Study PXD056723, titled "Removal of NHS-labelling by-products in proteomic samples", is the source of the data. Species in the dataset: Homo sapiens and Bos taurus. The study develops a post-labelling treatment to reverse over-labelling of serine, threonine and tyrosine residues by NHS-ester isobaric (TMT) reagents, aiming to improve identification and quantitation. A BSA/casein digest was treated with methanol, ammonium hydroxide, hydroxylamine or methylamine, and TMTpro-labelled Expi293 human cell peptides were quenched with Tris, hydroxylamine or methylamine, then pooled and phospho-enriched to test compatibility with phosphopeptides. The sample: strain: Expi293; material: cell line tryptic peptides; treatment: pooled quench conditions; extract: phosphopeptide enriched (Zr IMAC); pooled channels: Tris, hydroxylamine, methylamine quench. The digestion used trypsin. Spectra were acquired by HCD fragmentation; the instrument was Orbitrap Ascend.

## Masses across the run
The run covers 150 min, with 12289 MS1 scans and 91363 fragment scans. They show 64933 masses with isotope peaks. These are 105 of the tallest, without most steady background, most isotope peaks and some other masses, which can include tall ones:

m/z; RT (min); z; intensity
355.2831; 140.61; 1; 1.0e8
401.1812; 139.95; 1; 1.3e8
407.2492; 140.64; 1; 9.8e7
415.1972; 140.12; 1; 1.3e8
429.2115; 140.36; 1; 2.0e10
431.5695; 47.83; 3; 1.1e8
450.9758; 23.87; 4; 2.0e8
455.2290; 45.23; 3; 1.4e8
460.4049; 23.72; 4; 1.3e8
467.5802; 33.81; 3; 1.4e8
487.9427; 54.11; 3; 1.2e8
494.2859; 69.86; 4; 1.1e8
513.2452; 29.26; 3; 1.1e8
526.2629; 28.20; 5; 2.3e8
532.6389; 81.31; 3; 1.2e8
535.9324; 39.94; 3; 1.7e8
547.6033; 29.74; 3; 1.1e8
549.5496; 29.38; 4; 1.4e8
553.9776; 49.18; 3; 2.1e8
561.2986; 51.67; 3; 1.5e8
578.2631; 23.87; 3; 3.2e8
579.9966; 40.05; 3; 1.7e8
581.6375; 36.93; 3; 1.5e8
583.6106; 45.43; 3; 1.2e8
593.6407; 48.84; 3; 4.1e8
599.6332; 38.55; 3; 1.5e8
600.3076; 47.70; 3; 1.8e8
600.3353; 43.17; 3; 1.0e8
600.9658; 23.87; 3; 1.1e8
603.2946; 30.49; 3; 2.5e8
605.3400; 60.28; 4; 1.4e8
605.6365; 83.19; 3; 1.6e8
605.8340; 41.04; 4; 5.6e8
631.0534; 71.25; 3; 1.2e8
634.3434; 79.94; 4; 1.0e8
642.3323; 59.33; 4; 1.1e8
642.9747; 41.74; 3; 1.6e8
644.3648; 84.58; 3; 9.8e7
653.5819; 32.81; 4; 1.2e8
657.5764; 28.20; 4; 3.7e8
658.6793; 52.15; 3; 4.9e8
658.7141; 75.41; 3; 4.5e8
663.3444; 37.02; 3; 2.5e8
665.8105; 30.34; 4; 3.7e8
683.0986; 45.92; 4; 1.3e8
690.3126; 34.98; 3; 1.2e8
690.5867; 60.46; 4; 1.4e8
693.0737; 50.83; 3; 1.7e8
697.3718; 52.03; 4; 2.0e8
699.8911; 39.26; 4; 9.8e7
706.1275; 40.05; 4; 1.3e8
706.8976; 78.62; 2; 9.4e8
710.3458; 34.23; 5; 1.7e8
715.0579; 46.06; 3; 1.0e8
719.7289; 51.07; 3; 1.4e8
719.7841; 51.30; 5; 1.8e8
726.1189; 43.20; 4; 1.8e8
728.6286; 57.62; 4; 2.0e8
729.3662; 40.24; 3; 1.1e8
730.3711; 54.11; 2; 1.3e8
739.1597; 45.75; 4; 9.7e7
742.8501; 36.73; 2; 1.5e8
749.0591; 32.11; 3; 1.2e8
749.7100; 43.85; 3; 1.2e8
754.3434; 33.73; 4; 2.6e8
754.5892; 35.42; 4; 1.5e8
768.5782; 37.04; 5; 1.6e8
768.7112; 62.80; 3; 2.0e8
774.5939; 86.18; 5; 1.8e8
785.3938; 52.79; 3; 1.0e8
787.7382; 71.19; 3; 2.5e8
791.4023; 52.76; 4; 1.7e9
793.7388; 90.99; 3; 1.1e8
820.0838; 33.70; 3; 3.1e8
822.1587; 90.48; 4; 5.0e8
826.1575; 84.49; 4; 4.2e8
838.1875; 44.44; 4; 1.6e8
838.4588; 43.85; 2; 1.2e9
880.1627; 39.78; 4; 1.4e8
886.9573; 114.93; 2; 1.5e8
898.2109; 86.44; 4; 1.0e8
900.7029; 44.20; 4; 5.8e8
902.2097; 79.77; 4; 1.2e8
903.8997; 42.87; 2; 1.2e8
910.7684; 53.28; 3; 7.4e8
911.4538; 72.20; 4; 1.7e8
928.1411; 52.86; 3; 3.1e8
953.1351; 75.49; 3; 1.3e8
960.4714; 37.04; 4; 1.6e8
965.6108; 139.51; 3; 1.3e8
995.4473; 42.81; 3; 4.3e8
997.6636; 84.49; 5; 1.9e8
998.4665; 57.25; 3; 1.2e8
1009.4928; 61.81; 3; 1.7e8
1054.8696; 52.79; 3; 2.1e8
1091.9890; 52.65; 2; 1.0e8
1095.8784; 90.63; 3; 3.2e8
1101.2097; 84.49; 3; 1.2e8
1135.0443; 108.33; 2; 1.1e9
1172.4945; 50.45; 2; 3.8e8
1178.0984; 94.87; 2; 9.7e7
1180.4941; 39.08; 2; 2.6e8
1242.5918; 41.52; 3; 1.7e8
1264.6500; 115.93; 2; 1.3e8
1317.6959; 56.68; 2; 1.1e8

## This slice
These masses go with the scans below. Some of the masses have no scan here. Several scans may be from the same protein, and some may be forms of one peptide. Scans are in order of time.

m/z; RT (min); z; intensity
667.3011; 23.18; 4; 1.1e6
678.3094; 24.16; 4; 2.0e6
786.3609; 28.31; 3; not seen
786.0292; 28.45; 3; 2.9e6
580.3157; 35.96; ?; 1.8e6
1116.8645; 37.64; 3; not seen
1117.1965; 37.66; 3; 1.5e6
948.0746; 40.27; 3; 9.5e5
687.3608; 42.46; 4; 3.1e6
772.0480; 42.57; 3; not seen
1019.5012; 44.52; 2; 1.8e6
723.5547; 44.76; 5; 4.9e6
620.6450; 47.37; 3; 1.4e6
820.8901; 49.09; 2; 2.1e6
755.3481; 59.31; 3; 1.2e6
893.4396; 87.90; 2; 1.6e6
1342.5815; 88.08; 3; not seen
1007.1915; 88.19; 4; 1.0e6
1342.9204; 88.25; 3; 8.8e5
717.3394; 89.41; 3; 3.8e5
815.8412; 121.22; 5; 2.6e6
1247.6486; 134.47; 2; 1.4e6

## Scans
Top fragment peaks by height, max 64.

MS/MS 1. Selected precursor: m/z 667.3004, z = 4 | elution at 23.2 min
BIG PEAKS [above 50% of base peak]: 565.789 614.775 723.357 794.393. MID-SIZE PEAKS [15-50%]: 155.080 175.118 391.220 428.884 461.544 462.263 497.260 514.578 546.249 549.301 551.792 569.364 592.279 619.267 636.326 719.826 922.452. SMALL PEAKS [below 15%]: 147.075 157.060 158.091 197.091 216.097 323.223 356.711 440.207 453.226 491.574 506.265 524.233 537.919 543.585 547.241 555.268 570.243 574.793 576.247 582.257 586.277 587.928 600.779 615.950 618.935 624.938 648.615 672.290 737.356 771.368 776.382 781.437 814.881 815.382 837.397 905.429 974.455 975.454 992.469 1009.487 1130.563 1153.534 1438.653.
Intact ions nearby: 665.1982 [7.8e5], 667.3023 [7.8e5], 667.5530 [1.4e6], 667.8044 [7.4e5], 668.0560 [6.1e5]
Possible peptides:
1. [+304.2071]-NRHS[+79.9663]PDHPGMGSSQASSSSSLR [confident, 99%]
Source protein: Mediator of RNA polymerase II transcription subunit 19 (MED19, A0JLT2)
Explained peaks:
* 155.08 = internal PG
* 158.09 = y1-NH3+
* 175.12 = y1+
* 216.10 = internal SQ
* 356.71 = b3++
* 391.22 = b4-H3PO4++
* 440.21 = b4++
* 461.54 = b9+++
* 462.26 = y4+
* 497.26 = b6-H3PO4++
* 524.23 = b11+++
* 546.25 = b6++
* 549.30 = y5+
* 565.79 = b7-H3PO4++
* 582.26 = b13+++
* 614.78 = b7++
* 624.94 = b14+++
* 636.33 = y6+
* 648.62 = b15+++
* 719.83 = y15++
* 723.36 = y7+
* 776.38 = y8-H2O+
* 781.44 = b4-H3PO4+
* 794.39 = y8+
* 905.43 = y9-NH3+
* 922.45 = y9+
* 992.47 = y10-NH3+
* 1009.49 = y10+
* 1130.56 = b7-H3PO4+
* 1153.53 = y12+
* 1438.65 = y15+

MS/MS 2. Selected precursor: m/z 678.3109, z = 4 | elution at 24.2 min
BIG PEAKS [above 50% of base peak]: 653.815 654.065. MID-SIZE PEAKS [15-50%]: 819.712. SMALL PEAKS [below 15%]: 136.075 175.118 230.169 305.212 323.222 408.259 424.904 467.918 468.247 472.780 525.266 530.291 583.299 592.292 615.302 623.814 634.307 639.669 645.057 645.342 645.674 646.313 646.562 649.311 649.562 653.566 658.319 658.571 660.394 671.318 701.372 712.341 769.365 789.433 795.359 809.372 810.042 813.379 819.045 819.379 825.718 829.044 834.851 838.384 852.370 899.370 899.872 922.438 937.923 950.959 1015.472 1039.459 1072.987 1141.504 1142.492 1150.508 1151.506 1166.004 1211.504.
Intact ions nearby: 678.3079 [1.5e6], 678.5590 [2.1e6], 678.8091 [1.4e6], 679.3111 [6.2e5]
Possible peptides:
1. [+304.2071]-YDEGS[+79.9663]GGSGDEGRDEAHK[+304.2071]R [tentative, 60%]
2. [+304.2071]-YDEGSGGS[+79.9663]GDEGRDEAHK[+304.2071]R [tentative, 40%]
These differ only in where the modification sits.
Source protein: ATP-dependent DNA helicase Q5 (RECQL5, O94762)
Explained peaks (best match):
* 136.08 = Imm-Y
* 175.12 = y1+
* 305.21 = tag ion
* 408.26 = y4++
* 424.90 = y8+++
* 467.92 = y9+++
* 472.78 = y5++
* 525.27 = y11+++
* 530.29 = y6++
* 583.30 = b2+
* 592.29 = y14+++
* 653.82 = parent-H3PO4++++
* 654.07 = parent-H3PO4++++ iso1
* 701.37 = y9++
* 712.34 = b3+
* 769.37 = b4+
* 834.85 = b14-H3PO4++
* 838.38 = b5-H3PO4+
* 899.37 = b15-H3PO4++
* 899.87 = b15-H3PO4++ iso1
* 922.44 = y15-H3PO4++
* 950.96 = y16-H3PO4++
* 1015.47 = y17-H3PO4++
* 1039.46 = b8-H3PO4+
* 1072.99 = y18-H3PO4++
* 1211.50 = b10-H3PO4+

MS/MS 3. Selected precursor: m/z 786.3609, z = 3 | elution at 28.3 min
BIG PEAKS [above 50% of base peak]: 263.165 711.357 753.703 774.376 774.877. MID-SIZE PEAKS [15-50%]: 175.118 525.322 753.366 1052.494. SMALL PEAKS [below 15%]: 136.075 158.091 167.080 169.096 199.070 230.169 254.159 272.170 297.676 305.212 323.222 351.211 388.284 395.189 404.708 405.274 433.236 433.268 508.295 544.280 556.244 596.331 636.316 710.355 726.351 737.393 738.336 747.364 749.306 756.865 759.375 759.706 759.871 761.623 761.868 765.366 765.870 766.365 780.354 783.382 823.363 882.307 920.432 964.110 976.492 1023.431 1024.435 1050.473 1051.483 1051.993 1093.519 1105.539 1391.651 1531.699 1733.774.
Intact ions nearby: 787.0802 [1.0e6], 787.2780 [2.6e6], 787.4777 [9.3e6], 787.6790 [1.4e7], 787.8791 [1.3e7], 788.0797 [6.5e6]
Possible peptides:
1. [+304.2071]-QYDPPAESQQSES[+79.9663]PPRR picked at isotope +1 [fairly confident, 90%]
Source protein: Kinesin light chain 3 (KLC3, Q6P597)
Explained peaks:
* 136.08 = Imm-Y
* 158.09 = y1-NH3+
* 169.10 = internal PA
* 175.12 = y1+
* 254.16 = internal PR
* 263.17 = y4++
* 297.68 = y5-H3PO4++
* 305.21 = tag ion
* 351.21 = internal PPR
* 395.19 = internal PPAE
* 405.27 = a1+
* 433.27 = b1+
* 508.30 = y4-NH3+
* 525.32 = y4+
* 596.33 = b2+
* 711.36 = b3+
* 753.37 = parent-H3PO4+++
* 753.70 = parent-H3PO4+++ iso1
* 774.38 = y14-H3PO4++
* 774.88 = y14-H3PO4++ iso1
* 780.35 = parent-NH3+++
* 823.36 = y14++
* 976.49 = b6+
* 1105.54 = b7+
* 1733.77 = b13-H3PO4+

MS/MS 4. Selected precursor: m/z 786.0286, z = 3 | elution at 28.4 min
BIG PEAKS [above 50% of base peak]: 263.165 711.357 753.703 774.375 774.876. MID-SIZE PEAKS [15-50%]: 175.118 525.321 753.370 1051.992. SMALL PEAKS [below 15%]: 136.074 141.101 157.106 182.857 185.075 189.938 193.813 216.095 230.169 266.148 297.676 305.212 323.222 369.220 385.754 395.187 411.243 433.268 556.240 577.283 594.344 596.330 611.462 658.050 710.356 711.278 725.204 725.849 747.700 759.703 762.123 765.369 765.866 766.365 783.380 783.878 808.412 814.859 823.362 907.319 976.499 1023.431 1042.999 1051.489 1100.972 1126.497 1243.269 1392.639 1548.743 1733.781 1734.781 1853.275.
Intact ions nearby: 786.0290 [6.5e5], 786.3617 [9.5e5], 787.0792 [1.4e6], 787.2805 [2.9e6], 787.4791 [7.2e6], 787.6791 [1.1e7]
Possible peptides:
1. [+304.2071]-QYDPPAESQQSES[+79.9663]PPRR [confident, 98%]
Source protein: Kinesin light chain 3 (KLC3, Q6P597)
Explained peaks:
* 136.07 = Imm-Y
* 157.11 = y1-H2O+
* 175.12 = y1+
* 216.10 = internal SQ
* 263.17 = y4++
* 266.15 = internal PPA
* 297.68 = y5-H3PO4++
* 305.21 = tag ion
* 395.19 = internal PPAE
* 411.24 = y3-NH3+
* 433.27 = b1+
* 525.32 = y4+
* 577.28 = y10-H3PO4++
* 594.34 = y5-H3PO4+
* 596.33 = b2+
* 711.36 = b3+
* 725.85 = y13-H3PO4++
* 753.37 = parent-H3PO4+++
* 753.70 = parent-H3PO4+++ iso1
* 774.38 = y14-H3PO4++
* 774.88 = y14-H3PO4++ iso1
* 808.41 = b4+
* 814.86 = y14-NH3++
* 823.36 = y14++
* 976.50 = b6+
* 1733.78 = b13-H3PO4+
* 1734.78 = b13-H3PO4+ iso1

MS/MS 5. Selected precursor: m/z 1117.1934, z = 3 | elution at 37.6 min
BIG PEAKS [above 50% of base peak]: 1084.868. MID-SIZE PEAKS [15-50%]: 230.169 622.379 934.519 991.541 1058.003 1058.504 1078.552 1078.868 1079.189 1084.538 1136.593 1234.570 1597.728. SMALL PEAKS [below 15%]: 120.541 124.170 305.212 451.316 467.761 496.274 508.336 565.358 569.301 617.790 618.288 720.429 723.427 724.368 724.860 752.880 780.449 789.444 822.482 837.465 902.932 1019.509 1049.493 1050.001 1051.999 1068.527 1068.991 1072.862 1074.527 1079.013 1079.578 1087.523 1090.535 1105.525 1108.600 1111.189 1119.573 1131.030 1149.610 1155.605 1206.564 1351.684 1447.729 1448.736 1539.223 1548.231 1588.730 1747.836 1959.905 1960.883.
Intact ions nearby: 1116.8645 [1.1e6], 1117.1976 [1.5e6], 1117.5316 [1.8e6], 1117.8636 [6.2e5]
Possible peptides:
1. [+304.2071]-ARTSS[+79.9663]FAEPGGGGGGGGGGPGGSASGPGGTGGGK[+304.2071] picked at isotope +1 [leaning, 80%]
2. [+304.2071]-ARTS[+79.9663]SFAEPGGGGGGGGGGPGGSASGPGGTGGGK[+304.2071] picked at isotope +1 [doubtful, 10%]
These differ only in where the modification sits.
Source protein: Glycogen synthase kinase-3 alpha (GSK3A, P49840)
Explained peaks (best match):
* 305.21 = tag ion
* 451.32 = y1+
* 467.76 = y8++
* 496.27 = y9++
* 508.34 = y2+
* 565.36 = y3+
* 617.79 = b8++
* 618.29 = b8++ iso1
* 622.38 = y4+
* 720.43 = b4+
* 723.43 = y5+
* 724.37 = y15++
* 752.88 = y16++
* 780.45 = y6+
* 789.44 = b5-H3PO4+
* 837.47 = y7+
* 934.52 = y8+
* 991.54 = y9+
* 1049.49 = y26-NH3++
* 1050.00 = y26-NH3++ iso1
* 1058.00 = y26++
* 1058.50 = y26++ iso1
* 1087.52 = b7-H2O+
* 1105.53 = b7+
* 1111.19 = parent-NH3+++
* 1136.59 = b8-H3PO4+
* 1149.61 = y11+
* 1234.57 = b8+
* 1447.73 = y15+
* 1448.74 = y15+ iso1

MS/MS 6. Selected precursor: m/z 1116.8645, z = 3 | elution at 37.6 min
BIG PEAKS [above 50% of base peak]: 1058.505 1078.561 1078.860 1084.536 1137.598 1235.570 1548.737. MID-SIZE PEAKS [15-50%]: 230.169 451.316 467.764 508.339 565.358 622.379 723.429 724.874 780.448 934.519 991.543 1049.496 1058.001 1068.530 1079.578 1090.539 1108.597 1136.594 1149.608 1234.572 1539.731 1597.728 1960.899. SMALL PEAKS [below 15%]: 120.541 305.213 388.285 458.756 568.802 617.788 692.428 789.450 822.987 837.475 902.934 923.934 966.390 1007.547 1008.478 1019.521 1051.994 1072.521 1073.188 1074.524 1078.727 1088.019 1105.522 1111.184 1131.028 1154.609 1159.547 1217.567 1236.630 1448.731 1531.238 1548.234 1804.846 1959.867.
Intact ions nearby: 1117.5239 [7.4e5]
Possible peptides:
1. [+304.2071]-ARTSS[+79.9663]FAEPGGGGGGGGGGPGGSASGPGGTGGGK[+304.2071] [tentative, 45%]
2. [+304.2071]-ARTS[+79.9663]SFAEPGGGGGGGGGGPGGSASGPGGTGGGK[+304.2071] [doubtful, 35%]
3. [+304.2071]-ART[+79.9663]SSFAEPGGGGGGGGGGPGGSASGPGGTGGGK[+304.2071] [doubtful, 10%]
These differ only in where the modification sits.
Source protein: Glycogen synthase kinase-3 alpha (GSK3A, P49840)
Explained peaks (best match):
* 305.21 = tag ion
* 451.32 = y1+
* 458.76 = y8-H2O++
* 467.76 = y8++
* 508.34 = y2+
* 565.36 = y3+
* 568.80 = b8-H3PO4++
* 617.79 = b8++
* 622.38 = y4+
* 723.43 = y5+
* 780.45 = y6+
* 789.45 = b5-H3PO4+
* 837.48 = y7+
* 923.93 = y22++
* 934.52 = y8+
* 991.54 = y9+
* 1007.55 = b7-H3PO4+
* 1049.50 = y26-NH3++
* 1058.00 = y26++
* 1058.51 = y26++ iso1
* 1078.56 = y10+
* 1105.52 = b7+
* 1111.18 = parent-NH3+++
* 1136.59 = b8-H3PO4+
* 1137.60 = b8-H3PO4+ iso1
* 1149.61 = y11+
* 1234.57 = b8+
* 1236.63 = y12+

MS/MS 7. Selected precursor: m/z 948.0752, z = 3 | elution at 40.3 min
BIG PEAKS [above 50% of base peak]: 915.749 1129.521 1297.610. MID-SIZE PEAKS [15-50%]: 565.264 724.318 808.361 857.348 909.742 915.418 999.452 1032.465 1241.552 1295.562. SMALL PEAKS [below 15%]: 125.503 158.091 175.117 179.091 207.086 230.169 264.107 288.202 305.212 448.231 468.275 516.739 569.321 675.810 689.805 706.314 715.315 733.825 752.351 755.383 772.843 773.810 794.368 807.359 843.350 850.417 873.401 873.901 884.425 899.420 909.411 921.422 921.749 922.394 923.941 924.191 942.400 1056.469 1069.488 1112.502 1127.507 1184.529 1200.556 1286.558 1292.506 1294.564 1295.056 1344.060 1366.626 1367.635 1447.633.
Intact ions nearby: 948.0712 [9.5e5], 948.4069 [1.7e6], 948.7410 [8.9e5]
Possible peptides:
1. [+304.2071]-YTGEEDGAGGHS[+79.9663]PAPPQTEEC[+57.0215]LR [confident, 99%]
Source protein: ATP-dependent DNA helicase Q5 (RECQL5, O94762)
Explained peaks:
* 158.09 = y1-NH3+
* 175.12 = y1+
* 288.20 = y2+
* 305.21 = tag ion
* 448.23 = y3+
* 468.28 = b1+
* 516.74 = y8++
* 565.26 = y9++
* 569.32 = b2+
* 689.81 = b11++
* 706.31 = y5+
* 724.32 = b12-H3PO4++
* 752.35 = y13-H3PO4++
* 755.38 = b4+
* 772.84 = b13-H3PO4++
* 807.36 = y6+
* 808.36 = b14-H3PO4++
* 857.35 = b14++
* 873.40 = y17-H3PO4++
* 873.90 = y17-H3PO4++ iso1
* 884.43 = b5+
* 915.42 = parent-H3PO4+++
* 915.75 = parent-H3PO4+++ iso1
* 922.39 = y17++
* 942.40 = parent-NH3+++
* 999.45 = b6+
* 1032.47 = y8+
* 1056.47 = b7+
* 1112.50 = y9-NH3+
* 1127.51 = b8+
* 1129.52 = y9+
* 1184.53 = b9+
* 1200.56 = y10+
* 1241.55 = b10+
* 1297.61 = y11+
* 1366.63 = y12-H3PO4+
* 1367.64 = y12-H3PO4+ iso1
* 1447.63 = b12-H3PO4+

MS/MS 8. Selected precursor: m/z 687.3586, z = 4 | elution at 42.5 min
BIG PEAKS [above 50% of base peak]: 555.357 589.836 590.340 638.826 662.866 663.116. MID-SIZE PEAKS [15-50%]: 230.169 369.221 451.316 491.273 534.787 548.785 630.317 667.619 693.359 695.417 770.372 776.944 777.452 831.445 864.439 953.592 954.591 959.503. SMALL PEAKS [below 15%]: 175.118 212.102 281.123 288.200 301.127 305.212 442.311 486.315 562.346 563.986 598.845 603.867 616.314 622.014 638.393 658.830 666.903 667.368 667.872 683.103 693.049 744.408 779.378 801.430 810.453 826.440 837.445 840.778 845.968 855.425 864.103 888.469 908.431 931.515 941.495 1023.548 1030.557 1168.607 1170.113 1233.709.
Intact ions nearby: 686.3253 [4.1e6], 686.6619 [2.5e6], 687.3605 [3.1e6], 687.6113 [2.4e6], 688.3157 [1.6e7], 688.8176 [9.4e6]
Possible peptides:
1. [+304.2071]-GEVPGGSAHYGGPS[+79.9663]PEK[+304.2071]K[+304.2071] [confident, 99%]
Source protein: ATP-dependent DNA helicase Q5 (RECQL5, O94762)
Explained peaks:
* 212.10 = internal PGG
* 301.13 = internal HY
* 305.21 = tag ion
* 442.31 = y2++
* 451.32 = y1+
* 491.27 = b2+
* 548.79 = b9++
* 555.36 = y4++
* 562.35 = a3+
* 590.34 = b3+
* 630.32 = b10++
* 638.39 = y6-H3PO4++
* 658.83 = b11++
* 662.87 = parent-H3PO4++++
* 663.12 = parent-H3PO4++++ iso1
* 666.90 = y7-H3PO4++
* 683.10 = parent-NH3++++
* 695.42 = y8-H3PO4++
* 744.41 = b5+
* 770.37 = b14-H3PO4++
* 776.94 = y9-H3PO4++
* 777.45 = y9-H3PO4++ iso1
* 801.43 = b6+
* 888.47 = b7+
* 931.52 = a8+
* 941.50 = b8-H2O+
* 959.50 = b8+

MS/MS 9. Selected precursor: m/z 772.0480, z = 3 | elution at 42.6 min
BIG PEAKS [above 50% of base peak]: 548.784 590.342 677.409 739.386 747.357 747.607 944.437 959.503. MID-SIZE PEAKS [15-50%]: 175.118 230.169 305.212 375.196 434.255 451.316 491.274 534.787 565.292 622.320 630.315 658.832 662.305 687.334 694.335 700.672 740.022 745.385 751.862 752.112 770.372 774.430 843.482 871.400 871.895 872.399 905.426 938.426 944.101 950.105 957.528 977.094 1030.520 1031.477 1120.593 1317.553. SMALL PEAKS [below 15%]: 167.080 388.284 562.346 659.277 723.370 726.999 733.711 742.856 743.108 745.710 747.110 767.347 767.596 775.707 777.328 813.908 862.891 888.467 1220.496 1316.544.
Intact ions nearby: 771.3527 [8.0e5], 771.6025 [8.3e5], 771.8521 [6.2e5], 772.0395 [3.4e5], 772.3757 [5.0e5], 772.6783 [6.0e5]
Relative to scan 8, this peptide measures about 432.28 Da lighter. The peaks in common include scan 8's b2+, b3+, b7+, b8+, b9++, b10++, b11++ and y1+.
Possible peptides:
1. [+304.2071]-GEVPGGSAHYGGPS[+79.9663]PEK[+304.2071] [confident, 99%]
Source protein: ATP-dependent DNA helicase Q5 (RECQL5, O94762)
Explained peaks:
* 305.21 = tag ion
* 451.32 = y1+
* 491.27 = b2+
* 548.78 = b9++
* 562.35 = a3+
* 590.34 = b3+
* 630.32 = b10++
* 658.83 = b11++
* 677.41 = y3+
* 687.33 = b12++
* 739.39 = parent-H3PO4+++
* 770.37 = b14-H3PO4++
* 813.91 = y14-H3PO4++
* 843.48 = y5-H3PO4+
* 862.89 = y14++
* 888.47 = b7+
* 957.53 = y7-H3PO4+
* 959.50 = b8+
* 1120.59 = y8-H3PO4+

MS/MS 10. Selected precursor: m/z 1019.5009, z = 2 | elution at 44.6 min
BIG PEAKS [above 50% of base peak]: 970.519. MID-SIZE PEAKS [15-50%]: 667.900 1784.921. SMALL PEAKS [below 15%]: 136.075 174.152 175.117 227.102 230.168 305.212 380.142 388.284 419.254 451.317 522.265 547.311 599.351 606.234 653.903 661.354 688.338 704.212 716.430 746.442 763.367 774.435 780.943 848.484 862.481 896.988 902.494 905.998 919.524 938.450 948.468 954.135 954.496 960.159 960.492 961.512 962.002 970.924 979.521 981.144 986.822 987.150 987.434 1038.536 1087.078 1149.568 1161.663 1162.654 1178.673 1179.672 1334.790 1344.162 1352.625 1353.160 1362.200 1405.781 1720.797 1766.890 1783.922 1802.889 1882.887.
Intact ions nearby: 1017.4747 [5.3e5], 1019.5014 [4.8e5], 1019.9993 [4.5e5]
Possible peptides:
1. [+304.2071]-NQNIQK[+304.2071]PEYS[+79.9663]E [confident, 99%]
Source protein: Mitochondrial genome maintenance exonuclease 1 (MGME1, Q9BQP7)
Explained peaks:
* 136.08 = Imm-Y
* 227.10 = internal PE
* 305.21 = tag ion
* 380.14 = y3-H3PO4+
* 419.25 = b1+
* 547.31 = b2+
* 606.23 = y5-H3PO4+
* 661.35 = b3+
* 667.90 = b6++
* 704.21 = y5+
* 716.43 = b7++
* 746.44 = a4+
* 774.44 = b4+
* 780.94 = b8++
* 862.48 = b9++
* 896.99 = b10-H3PO4++
* 902.49 = b5+
* 970.52 = parent-H3PO4++
* 1038.54 = y6-H3PO4+
* 1334.79 = b6+

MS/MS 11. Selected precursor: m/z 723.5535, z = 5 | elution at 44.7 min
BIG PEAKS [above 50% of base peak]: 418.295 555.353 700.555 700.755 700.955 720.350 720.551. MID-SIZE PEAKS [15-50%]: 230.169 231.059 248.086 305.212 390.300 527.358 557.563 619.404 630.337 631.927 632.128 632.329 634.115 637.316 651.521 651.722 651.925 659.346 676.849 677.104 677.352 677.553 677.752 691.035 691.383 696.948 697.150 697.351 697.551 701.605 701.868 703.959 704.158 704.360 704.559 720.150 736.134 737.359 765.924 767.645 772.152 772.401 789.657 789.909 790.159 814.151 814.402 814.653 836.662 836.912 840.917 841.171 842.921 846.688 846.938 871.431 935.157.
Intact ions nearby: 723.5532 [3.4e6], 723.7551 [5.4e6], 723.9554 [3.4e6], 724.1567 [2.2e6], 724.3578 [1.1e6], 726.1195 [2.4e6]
Possible peptides:
1. [+304.2071]-LHPESK[+304.2071]DDK[+304.2071]HGSYEDAVHS[+79.9663]GALND [tentative, 50%]
2. [+304.2071]-LHPESK[+304.2071]DDK[+304.2071]HGSY[+79.9663]EDAVHSGALND [doubtful, 5%]
These differ only in where the modification sits.
Source protein: T-complex protein 1 subunit alpha (TCP1, P17987), if the peptide is right
Explained peaks (best match):
* 231.06 = y2-NH3+
* 248.09 = y2+
* 305.21 = tag ion
* 390.30 = a1+
* 418.30 = b1+
* 527.36 = a2+
* 555.35 = b2+
* 703.96 = parent-H3PO4^5
* 704.16 = parent-H3PO4^5 iso1
* 704.36 = parent-H3PO4^5 iso2
* 704.56 = parent-H3PO4^5 iso3
* 720.15 = parent-NH3^5
* 720.35 = parent-NH3^5 iso1
* 720.55 = parent-NH3^5 iso2
* 765.92 = b8++

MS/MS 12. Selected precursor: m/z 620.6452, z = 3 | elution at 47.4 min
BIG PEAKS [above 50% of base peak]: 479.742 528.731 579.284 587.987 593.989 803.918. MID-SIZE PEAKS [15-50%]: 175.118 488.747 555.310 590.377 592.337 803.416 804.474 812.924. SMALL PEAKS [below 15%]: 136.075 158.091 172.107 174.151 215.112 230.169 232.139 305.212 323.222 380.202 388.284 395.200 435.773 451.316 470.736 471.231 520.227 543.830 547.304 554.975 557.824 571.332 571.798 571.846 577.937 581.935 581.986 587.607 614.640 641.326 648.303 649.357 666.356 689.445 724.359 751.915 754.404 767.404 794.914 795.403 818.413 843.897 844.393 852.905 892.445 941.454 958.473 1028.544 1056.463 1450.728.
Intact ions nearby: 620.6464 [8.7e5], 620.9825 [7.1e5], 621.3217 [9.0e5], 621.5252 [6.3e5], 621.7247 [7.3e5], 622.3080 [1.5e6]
Possible peptides:
1. [+304.2071]-LLSGEDVGHDEGATR [tentative, 40%]
Source protein: Spectrin beta chain (SPTB, F1MKE9, Bos taurus), if the peptide is right
Explained peaks:
* 158.09 = y1-NH3+
* 175.12 = y1+
* 305.21 = tag ion
* 471.23 = y9++
* 520.23 = y10-NH3++
* 528.73 = y10++
* 614.64 = parent-H2O+++
* 648.30 = y6+
* 804.47 = b5+
* 941.45 = y9+
* 1056.46 = y10+

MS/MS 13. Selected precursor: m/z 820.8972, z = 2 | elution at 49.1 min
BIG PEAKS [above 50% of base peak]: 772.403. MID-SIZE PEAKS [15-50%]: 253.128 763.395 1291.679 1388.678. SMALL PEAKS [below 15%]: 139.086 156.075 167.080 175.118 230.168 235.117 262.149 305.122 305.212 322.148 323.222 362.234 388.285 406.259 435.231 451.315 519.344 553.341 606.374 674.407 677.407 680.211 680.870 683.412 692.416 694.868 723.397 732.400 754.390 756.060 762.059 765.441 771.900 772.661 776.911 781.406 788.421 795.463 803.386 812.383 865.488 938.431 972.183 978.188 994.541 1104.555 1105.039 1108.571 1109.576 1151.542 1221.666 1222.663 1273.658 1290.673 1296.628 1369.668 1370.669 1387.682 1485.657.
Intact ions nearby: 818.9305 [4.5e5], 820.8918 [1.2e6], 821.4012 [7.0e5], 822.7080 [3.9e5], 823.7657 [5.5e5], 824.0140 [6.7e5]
Possible peptides:
1. [+304.2071]-TLSASTQDLS[+79.9663]PH [fairly confident, 90%]
Source protein: Kinesin light chain 3 (KLC3, Q6P597)
Explained peaks:
* 156.08 = y1+
* 235.12 = y2-H2O+
* 253.13 = y2+
* 305.21 = tag ion
* 322.15 = y3-H3PO4+
* 406.26 = b1+
* 435.23 = y4-H3PO4+
* 519.34 = b2+
* 606.37 = b3+
* 677.41 = b4+
* 771.90 = parent-H3PO4++
* 812.38 = parent-NH3++
* 865.49 = b6+
* 1108.57 = b8+
* 1221.67 = b9+
* 1222.66 = b9+ iso1
* 1290.67 = b10-H3PO4+

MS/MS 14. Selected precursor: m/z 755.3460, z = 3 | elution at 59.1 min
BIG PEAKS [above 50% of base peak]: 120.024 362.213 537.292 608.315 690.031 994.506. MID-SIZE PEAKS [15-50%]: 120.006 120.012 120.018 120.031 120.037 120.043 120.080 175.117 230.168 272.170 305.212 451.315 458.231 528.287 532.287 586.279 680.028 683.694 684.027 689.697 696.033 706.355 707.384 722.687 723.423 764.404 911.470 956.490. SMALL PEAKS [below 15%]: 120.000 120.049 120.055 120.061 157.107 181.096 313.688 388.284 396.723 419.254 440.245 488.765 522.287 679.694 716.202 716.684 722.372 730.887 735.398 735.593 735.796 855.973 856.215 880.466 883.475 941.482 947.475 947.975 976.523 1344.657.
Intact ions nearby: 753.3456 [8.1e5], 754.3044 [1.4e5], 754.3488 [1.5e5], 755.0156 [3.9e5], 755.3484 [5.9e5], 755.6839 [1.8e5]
Possible peptides: none found

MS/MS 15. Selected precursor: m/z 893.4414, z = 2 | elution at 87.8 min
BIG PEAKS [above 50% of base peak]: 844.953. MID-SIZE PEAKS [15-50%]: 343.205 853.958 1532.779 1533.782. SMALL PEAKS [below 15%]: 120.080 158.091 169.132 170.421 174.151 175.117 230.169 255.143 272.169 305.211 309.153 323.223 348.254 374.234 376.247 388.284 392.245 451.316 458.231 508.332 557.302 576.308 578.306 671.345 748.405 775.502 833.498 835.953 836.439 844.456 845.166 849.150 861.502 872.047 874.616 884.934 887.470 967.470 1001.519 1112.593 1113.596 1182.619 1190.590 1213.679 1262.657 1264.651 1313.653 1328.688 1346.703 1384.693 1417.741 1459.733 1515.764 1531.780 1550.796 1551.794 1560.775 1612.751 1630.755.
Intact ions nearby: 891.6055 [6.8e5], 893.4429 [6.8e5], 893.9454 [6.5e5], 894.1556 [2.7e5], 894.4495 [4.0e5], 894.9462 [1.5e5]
Possible peptides:
1. [+304.2071]-AMS[+79.9663]LNTLNVDAPR [confident, 98%]
Source protein: Kinesin light chain 3 (KLC3, Q6P597)
Explained peaks:
* 158.09 = y1-NH3+
* 175.12 = y1+
* 255.14 = y2-NH3+
* 272.17 = y2+
* 305.21 = tag ion
* 343.21 = y3+
* 348.25 = a1+
* 376.25 = b1+
* 458.23 = y4+
* 557.30 = y5+
* 576.31 = b3-H3PO4+
* 671.35 = y6+
* 844.46 = parent-H3PO4++
* 884.93 = parent-NH3++
* 1112.59 = y10+

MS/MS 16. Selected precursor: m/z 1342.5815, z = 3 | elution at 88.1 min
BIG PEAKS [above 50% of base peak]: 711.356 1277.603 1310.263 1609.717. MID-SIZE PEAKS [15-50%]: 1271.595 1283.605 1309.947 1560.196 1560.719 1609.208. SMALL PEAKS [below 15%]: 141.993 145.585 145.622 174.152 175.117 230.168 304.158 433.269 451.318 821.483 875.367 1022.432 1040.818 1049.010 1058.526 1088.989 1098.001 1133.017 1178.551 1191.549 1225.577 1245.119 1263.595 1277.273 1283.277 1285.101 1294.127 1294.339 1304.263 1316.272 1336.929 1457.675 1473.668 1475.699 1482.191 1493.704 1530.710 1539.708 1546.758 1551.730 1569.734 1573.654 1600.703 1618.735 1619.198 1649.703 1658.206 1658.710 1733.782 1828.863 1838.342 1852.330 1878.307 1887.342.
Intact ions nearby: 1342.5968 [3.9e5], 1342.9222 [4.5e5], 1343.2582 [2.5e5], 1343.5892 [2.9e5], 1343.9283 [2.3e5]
Possible peptides:
1. [+304.2071]-QYDPPAESQQSES[+79.9663]PPRRDSLAS[+79.9663]LFPSEEEER [tentative, 40%]
2. [+304.2071]-QYDPPAESQQSES[+79.9663]PPRRDS[+79.9663]LASLFPSEEEER [doubtful, 20%]
3. [+304.2071]-QYDPPAES[+79.9663]QQSESPPRRDSLAS[+79.9663]LFPSEEEER [doubtful, 15%]
4. [+304.2071]-QYDPPAES[+79.9663]QQSESPPRRDS[+79.9663]LASLFPSEEEER [doubtful, 10%]
These differ only in where the modification sits.
Source protein: Kinesin light chain 3 (KLC3, Q6P597)
Explained peaks (best match):
* 175.12 = y1+
* 304.16 = y2+
* 433.27 = b1+
* 711.36 = b3+
* 875.37 = y7+
* 1022.43 = y8+
* 1049.01 = y18-H3PO4++
* 1088.99 = y18-H2O++
* 1098.00 = y18++
* 1475.70 = y13-H3PO4+
* 1573.65 = y13+
* 1609.21 = y28-H3PO4++
* 1609.72 = y28-H3PO4++ iso1
* 1658.21 = y28++
* 1658.71 = y28++ iso1
* 1733.78 = b13-H3PO4+

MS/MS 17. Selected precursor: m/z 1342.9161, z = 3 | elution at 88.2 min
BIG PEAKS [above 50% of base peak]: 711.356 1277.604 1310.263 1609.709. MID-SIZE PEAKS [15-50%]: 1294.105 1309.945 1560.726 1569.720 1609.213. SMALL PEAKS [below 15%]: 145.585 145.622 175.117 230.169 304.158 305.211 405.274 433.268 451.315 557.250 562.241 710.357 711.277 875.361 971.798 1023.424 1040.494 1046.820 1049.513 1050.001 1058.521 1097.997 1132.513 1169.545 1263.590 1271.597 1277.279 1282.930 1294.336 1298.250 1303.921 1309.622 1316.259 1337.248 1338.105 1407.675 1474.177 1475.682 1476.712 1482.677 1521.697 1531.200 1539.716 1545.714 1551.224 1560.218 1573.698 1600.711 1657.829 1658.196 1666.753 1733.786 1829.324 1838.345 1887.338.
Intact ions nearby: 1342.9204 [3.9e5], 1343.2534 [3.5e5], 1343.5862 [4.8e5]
Possible peptides:
1. [+304.2071]-QYDPPAESQQSES[+79.9663]PPRRDSLAS[+79.9663]LFPSEEEER picked at isotope +1 [tentative, 45%]
2. [+304.2071]-QYDPPAESQQSES[+79.9663]PPRRDS[+79.9663]LASLFPSEEEER picked at isotope +1 [doubtful, 30%]
3. [+304.2071]-QYDPPAES[+79.9663]QQSESPPRRDSLAS[+79.9663]LFPSEEEER picked at isotope +1 [doubtful, 5%]
These differ only in where the modification sits.
Source protein: Kinesin light chain 3 (KLC3, Q6P597), if the peptide is right
Explained peaks (best match):
* 175.12 = y1+
* 304.16 = y2+
* 305.21 = tag ion
* 405.27 = a1+
* 433.27 = b1+
* 562.24 = y4+
* 711.36 = b3+
* 875.36 = y7+
* 1098.00 = y18++
* 1132.51 = y19-H3PO4++
* 1475.68 = y13-H3PO4+
* 1609.21 = y28-H3PO4++
* 1609.71 = y28-H3PO4++ iso1
* 1658.20 = y28++
* 1733.79 = b13-H3PO4+

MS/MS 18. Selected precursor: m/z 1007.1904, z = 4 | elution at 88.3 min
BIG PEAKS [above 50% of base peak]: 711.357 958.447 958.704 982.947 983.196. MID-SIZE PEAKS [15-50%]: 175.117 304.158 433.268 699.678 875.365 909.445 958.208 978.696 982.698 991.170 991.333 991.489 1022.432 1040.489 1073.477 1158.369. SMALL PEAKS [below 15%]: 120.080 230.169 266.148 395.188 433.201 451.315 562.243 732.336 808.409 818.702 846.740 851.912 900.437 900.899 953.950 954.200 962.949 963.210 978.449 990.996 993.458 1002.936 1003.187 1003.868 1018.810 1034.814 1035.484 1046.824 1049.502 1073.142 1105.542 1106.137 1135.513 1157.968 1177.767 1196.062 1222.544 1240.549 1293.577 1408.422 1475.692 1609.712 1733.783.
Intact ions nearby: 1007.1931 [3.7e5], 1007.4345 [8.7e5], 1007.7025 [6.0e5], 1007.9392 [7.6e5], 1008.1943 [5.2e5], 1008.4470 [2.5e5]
Relative to scan 4, the neutral mass is about 1669.67 Da heavier. Recurring here: that scan's b1+, b3+, b4+ and y1+.
Possible peptides:
1. [+304.2071]-QYDPPAESQQSES[+79.9663]PPRRDS[+79.9663]LASLFPSEEEER [leaning, 65%]
2. [+304.2071]-QYDPPAESQQS[+79.9663]ESPPRRDS[+79.9663]LASLFPSEEEER [doubtful, 15%]
3. [+304.2071]-QYDPPAES[+79.9663]QQSESPPRRDS[+79.9663]LASLFPSEEEER [doubtful, 10%]
4. [+304.2071]-QYDPPAESQQS[+79.9663]ES[+79.9663]PPRRDSLASLFPSEEEER [doubtful, 5%]
These differ only in where the modification sits.
Source protein: Kinesin light chain 3 (KLC3, Q6P597)
Explained peaks (best match):
* 120.08 = Imm-F
* 175.12 = y1+
* 266.15 = internal PPA
* 304.16 = y2+
* 395.19 = internal PPAE
* 433.20 = y3+
* 433.27 = b1+
* 562.24 = y4+
* 711.36 = b3+
* 732.34 = y18+++
* 808.41 = b4+
* 875.37 = y7+
* 982.70 = parent-H3PO4++++
* 982.95 = parent-H3PO4++++ iso1
* 983.20 = parent-H3PO4++++ iso2
* 1002.94 = parent-NH3++++
* 1003.19 = parent-NH3++++ iso1
* 1022.43 = y8+
* 1105.54 = b7+
* 1135.51 = y9+
* 1222.54 = y10+
* 1240.55 = y21-H3PO4++
* 1293.58 = y11+
* 1475.69 = y13-H3PO4+
* 1733.78 = b13-H3PO4+

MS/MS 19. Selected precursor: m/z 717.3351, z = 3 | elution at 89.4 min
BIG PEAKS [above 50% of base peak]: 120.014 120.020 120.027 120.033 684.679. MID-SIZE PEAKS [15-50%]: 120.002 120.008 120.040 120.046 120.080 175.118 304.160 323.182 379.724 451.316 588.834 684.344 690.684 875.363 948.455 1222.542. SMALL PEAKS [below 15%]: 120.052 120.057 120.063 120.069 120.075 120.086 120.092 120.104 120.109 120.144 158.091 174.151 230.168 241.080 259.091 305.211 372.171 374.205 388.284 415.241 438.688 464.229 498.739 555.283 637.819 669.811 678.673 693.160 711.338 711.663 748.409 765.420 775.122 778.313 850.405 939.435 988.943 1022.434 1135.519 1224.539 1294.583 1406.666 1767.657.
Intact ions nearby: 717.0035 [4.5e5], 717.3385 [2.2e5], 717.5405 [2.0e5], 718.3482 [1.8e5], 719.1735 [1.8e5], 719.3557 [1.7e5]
Possible peptides:
1. [+304.2071]-RDS[+79.9663]LASLFPSEEEER picked at isotope +1 [confident, 99%]
Source protein: Kinesin light chain 3 (KLC3, Q6P597)
Explained peaks:
* 120.08 = Imm-F
* 158.09 = y1-NH3+
* 175.12 = y1+
* 304.16 = y2+
* 305.21 = tag ion
* 323.18 = b3-H3PO4++
* 372.17 = b3++
* 379.72 = b4-H3PO4++
* 415.24 = b5-H3PO4++
* 464.23 = b5++
* 498.74 = b6-H2O++
* 555.28 = b7-H2O++
* 588.83 = b8-H3PO4++
* 637.82 = b8++
* 684.34 = parent-H3PO4+++
* 684.68 = parent-H3PO4+++ iso1
* 778.31 = y6+
* 875.36 = y7+
* 1022.43 = y8+
* 1135.52 = y9+
* 1222.54 = y10+
* 1406.67 = y12+

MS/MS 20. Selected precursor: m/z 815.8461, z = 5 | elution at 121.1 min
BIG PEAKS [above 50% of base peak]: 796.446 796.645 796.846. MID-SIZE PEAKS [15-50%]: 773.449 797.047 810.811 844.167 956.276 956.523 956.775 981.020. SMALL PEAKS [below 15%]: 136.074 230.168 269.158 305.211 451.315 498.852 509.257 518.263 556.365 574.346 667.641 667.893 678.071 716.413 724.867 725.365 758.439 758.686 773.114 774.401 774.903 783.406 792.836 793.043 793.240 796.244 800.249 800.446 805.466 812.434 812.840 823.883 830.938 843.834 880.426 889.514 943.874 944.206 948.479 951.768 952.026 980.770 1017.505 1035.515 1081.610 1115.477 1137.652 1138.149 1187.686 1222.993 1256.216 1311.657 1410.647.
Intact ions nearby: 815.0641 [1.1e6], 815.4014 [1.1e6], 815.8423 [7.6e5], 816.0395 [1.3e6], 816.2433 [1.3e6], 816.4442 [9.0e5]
Possible peptides:
1. [+304.2071]-SLS[+79.9663]TSGESLYHVLGLDK[+304.2071]NATSDDIK[+304.2071]K[+304.2071] [tentative, 45%]
2. [+304.2071]-S[+79.9663]LSTSGESLYHVLGLDK[+304.2071]NATSDDIK[+304.2071]K[+304.2071] [doubtful, 35%]
3. [+304.2071]-SLSTS[+79.9663]GESLYHVLGLDK[+304.2071]NATSDDIK[+304.2071]K[+304.2071] [doubtful, 10%]
4. [+304.2071]-SLST[+79.9663]SGESLYHVLGLDK[+304.2071]NATSDDIK[+304.2071]K[+304.2071] [doubtful, 5%]
These differ only in where the modification sits.
Source protein: DnaJ homolog subfamily C member 5 (DNAJC5, Q9H3Z4)
Explained peaks (best match):
* 136.07 = Imm-Y
* 305.21 = tag ion
* 451.32 = y1+
* 498.85 = y3++
* 556.37 = y4++
* 574.35 = b3-H3PO4+
* 678.07 = y10+++
* 716.41 = y11+++
* 724.87 = b11-H3PO4++
* 725.37 = b11-H3PO4++ iso1
* 773.11 = y13+++
* 773.45 = y13+++ iso1
* 774.40 = b12-H3PO4++
* 774.90 = b12-H3PO4++ iso1
* 796.24 = parent-H3PO4^5
* 800.45 = y9++
* 810.81 = y14+++
* 812.43 = parent-NH3^5
* 830.94 = b13-H3PO4++
* 843.83 = y15+++
* 844.17 = y15+++ iso1
* 889.51 = y16+++
* 943.87 = y17+++
* 944.21 = y17+++ iso1
* 948.48 = b7-H3PO4+
* 1035.52 = b8-H3PO4+
* 1115.48 = b8-H2O+
* 1311.66 = b10-H3PO4+

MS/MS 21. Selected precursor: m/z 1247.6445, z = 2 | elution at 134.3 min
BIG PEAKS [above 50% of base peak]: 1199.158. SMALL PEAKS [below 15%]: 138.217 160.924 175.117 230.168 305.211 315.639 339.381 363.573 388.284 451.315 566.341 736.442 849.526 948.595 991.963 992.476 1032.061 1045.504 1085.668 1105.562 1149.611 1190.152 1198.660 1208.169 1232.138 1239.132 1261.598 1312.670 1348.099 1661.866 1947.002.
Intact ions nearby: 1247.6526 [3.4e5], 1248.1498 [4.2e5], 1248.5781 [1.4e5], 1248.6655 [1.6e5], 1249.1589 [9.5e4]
Possible peptides:
1. [+304.2071]-SLS[+79.9663]TSGESLYHVLGLDK[+304.2071] [doubtful, 20%]
2. [+304.2071]-S[+79.9663]LSTSGESLYHVLGLDK[+304.2071] [doubtful, 20%]
3. [+304.2071]-SLSTS[+79.9663]GESLYHVLGLDK[+304.2071] [doubtful, 15%]
4. [+304.2071]-SLSTSGES[+79.9663]LYHVLGLDK[+304.2071] [doubtful, 15%]
These differ only in where the modification sits.
Source protein: DnaJ homolog subfamily C member 5 (DNAJC5, Q9H3Z4), if the peptide is right
Explained peaks (best match):
* 305.21 = tag ion
* 451.32 = y1+
* 566.34 = y2+
* 736.44 = y4+
* 849.53 = y5+
* 948.60 = y6+
* 1198.66 = parent-H3PO4++
* 1239.13 = parent-NH3++

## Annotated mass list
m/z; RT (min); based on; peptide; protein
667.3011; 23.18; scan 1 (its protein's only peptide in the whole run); [+304.2071]-NRHS[+79.9663]PDHPGMGSSQASSSSSLR; MED19 (rests on one peptide)
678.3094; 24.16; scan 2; [+304.2071]-YDEGS[+79.9663]GGSGDEGRDEAHK[+304.2071]R (site uncertain); RECQL5
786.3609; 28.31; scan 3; [+304.2071]-QYDPPAESQQSES[+79.9663]PPRR picked at isotope +1; KLC3
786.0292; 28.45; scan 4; [+304.2071]-QYDPPAESQQSES[+79.9663]PPRR; KLC3
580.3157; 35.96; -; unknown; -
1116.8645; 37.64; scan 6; [+304.2071]-ARTSS[+79.9663]FAEPGGGGGGGGGGPGGSASGPGGTGGGK[+304.2071] (site uncertain); GSK3A
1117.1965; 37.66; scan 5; [+304.2071]-ARTSS[+79.9663]FAEPGGGGGGGGGGPGGSASGPGGTGGGK[+304.2071] picked at isotope +1 (site uncertain); GSK3A
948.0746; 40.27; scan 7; [+304.2071]-YTGEEDGAGGHS[+79.9663]PAPPQTEEC[+57.0215]LR; RECQL5
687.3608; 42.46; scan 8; [+304.2071]-GEVPGGSAHYGGPS[+79.9663]PEK[+304.2071]K[+304.2071]; RECQL5
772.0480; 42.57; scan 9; [+304.2071]-GEVPGGSAHYGGPS[+79.9663]PEK[+304.2071]; RECQL5
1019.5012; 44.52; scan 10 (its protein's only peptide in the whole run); [+304.2071]-NQNIQK[+304.2071]PEYS[+79.9663]E; MGME1 (rests on one peptide)
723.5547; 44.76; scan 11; [+304.2071]-LHPESK[+304.2071]DDK[+304.2071]HGSYEDAVHS[+79.9663]GALND (only a guess); TCP1, if the peptide is right
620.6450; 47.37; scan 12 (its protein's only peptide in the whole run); [+304.2071]-LLSGEDVGHDEGATR (only a guess); SPTB, if the peptide is right (rests on one peptide)
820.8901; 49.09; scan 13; [+304.2071]-TLSASTQDLS[+79.9663]PH; KLC3
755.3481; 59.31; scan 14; unknown; -
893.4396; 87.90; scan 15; [+304.2071]-AMS[+79.9663]LNTLNVDAPR; KLC3
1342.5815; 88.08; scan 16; [+304.2071]-QYDPPAESQQSES[+79.9663]PPRRDSLAS[+79.9663]LFPSEEEER (site uncertain); KLC3
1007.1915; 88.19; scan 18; [+304.2071]-QYDPPAESQQSES[+79.9663]PPRRDS[+79.9663]LASLFPSEEEER (site uncertain); KLC3
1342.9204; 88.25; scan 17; [+304.2071]-QYDPPAESQQSES[+79.9663]PPRRDSLAS[+79.9663]LFPSEEEER picked at isotope +1 (only a guess); KLC3, if the peptide is right
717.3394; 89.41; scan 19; [+304.2071]-RDS[+79.9663]LASLFPSEEEER picked at isotope +1; KLC3
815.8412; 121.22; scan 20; [+304.2071]-SLS[+79.9663]TSGESLYHVLGLDK[+304.2071]NATSDDIK[+304.2071]K[+304.2071] (site uncertain); DNAJC5
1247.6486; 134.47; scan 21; [+304.2071]-SLS[+79.9663]TSGESLYHVLGLDK[+304.2071] (only a guess); DNAJC5, if the peptide is right

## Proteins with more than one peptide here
- Scans 2, 7, 8 and 9: 4 peptides of ATP-dependent DNA helicase Q5 (RECQL5, O94762). These scans cover residues 484-502, 714-731 and 804-826 of its 991 residues.
- Scans 3, 4, 13, 15, 16, 18 and 19: 5 peptides of Kinesin light chain 3 (KLC3, Q6P597). These scans cover residues 155-185, 464-476 and 493-504 of its 504 residues. Scan 17 may belong here too.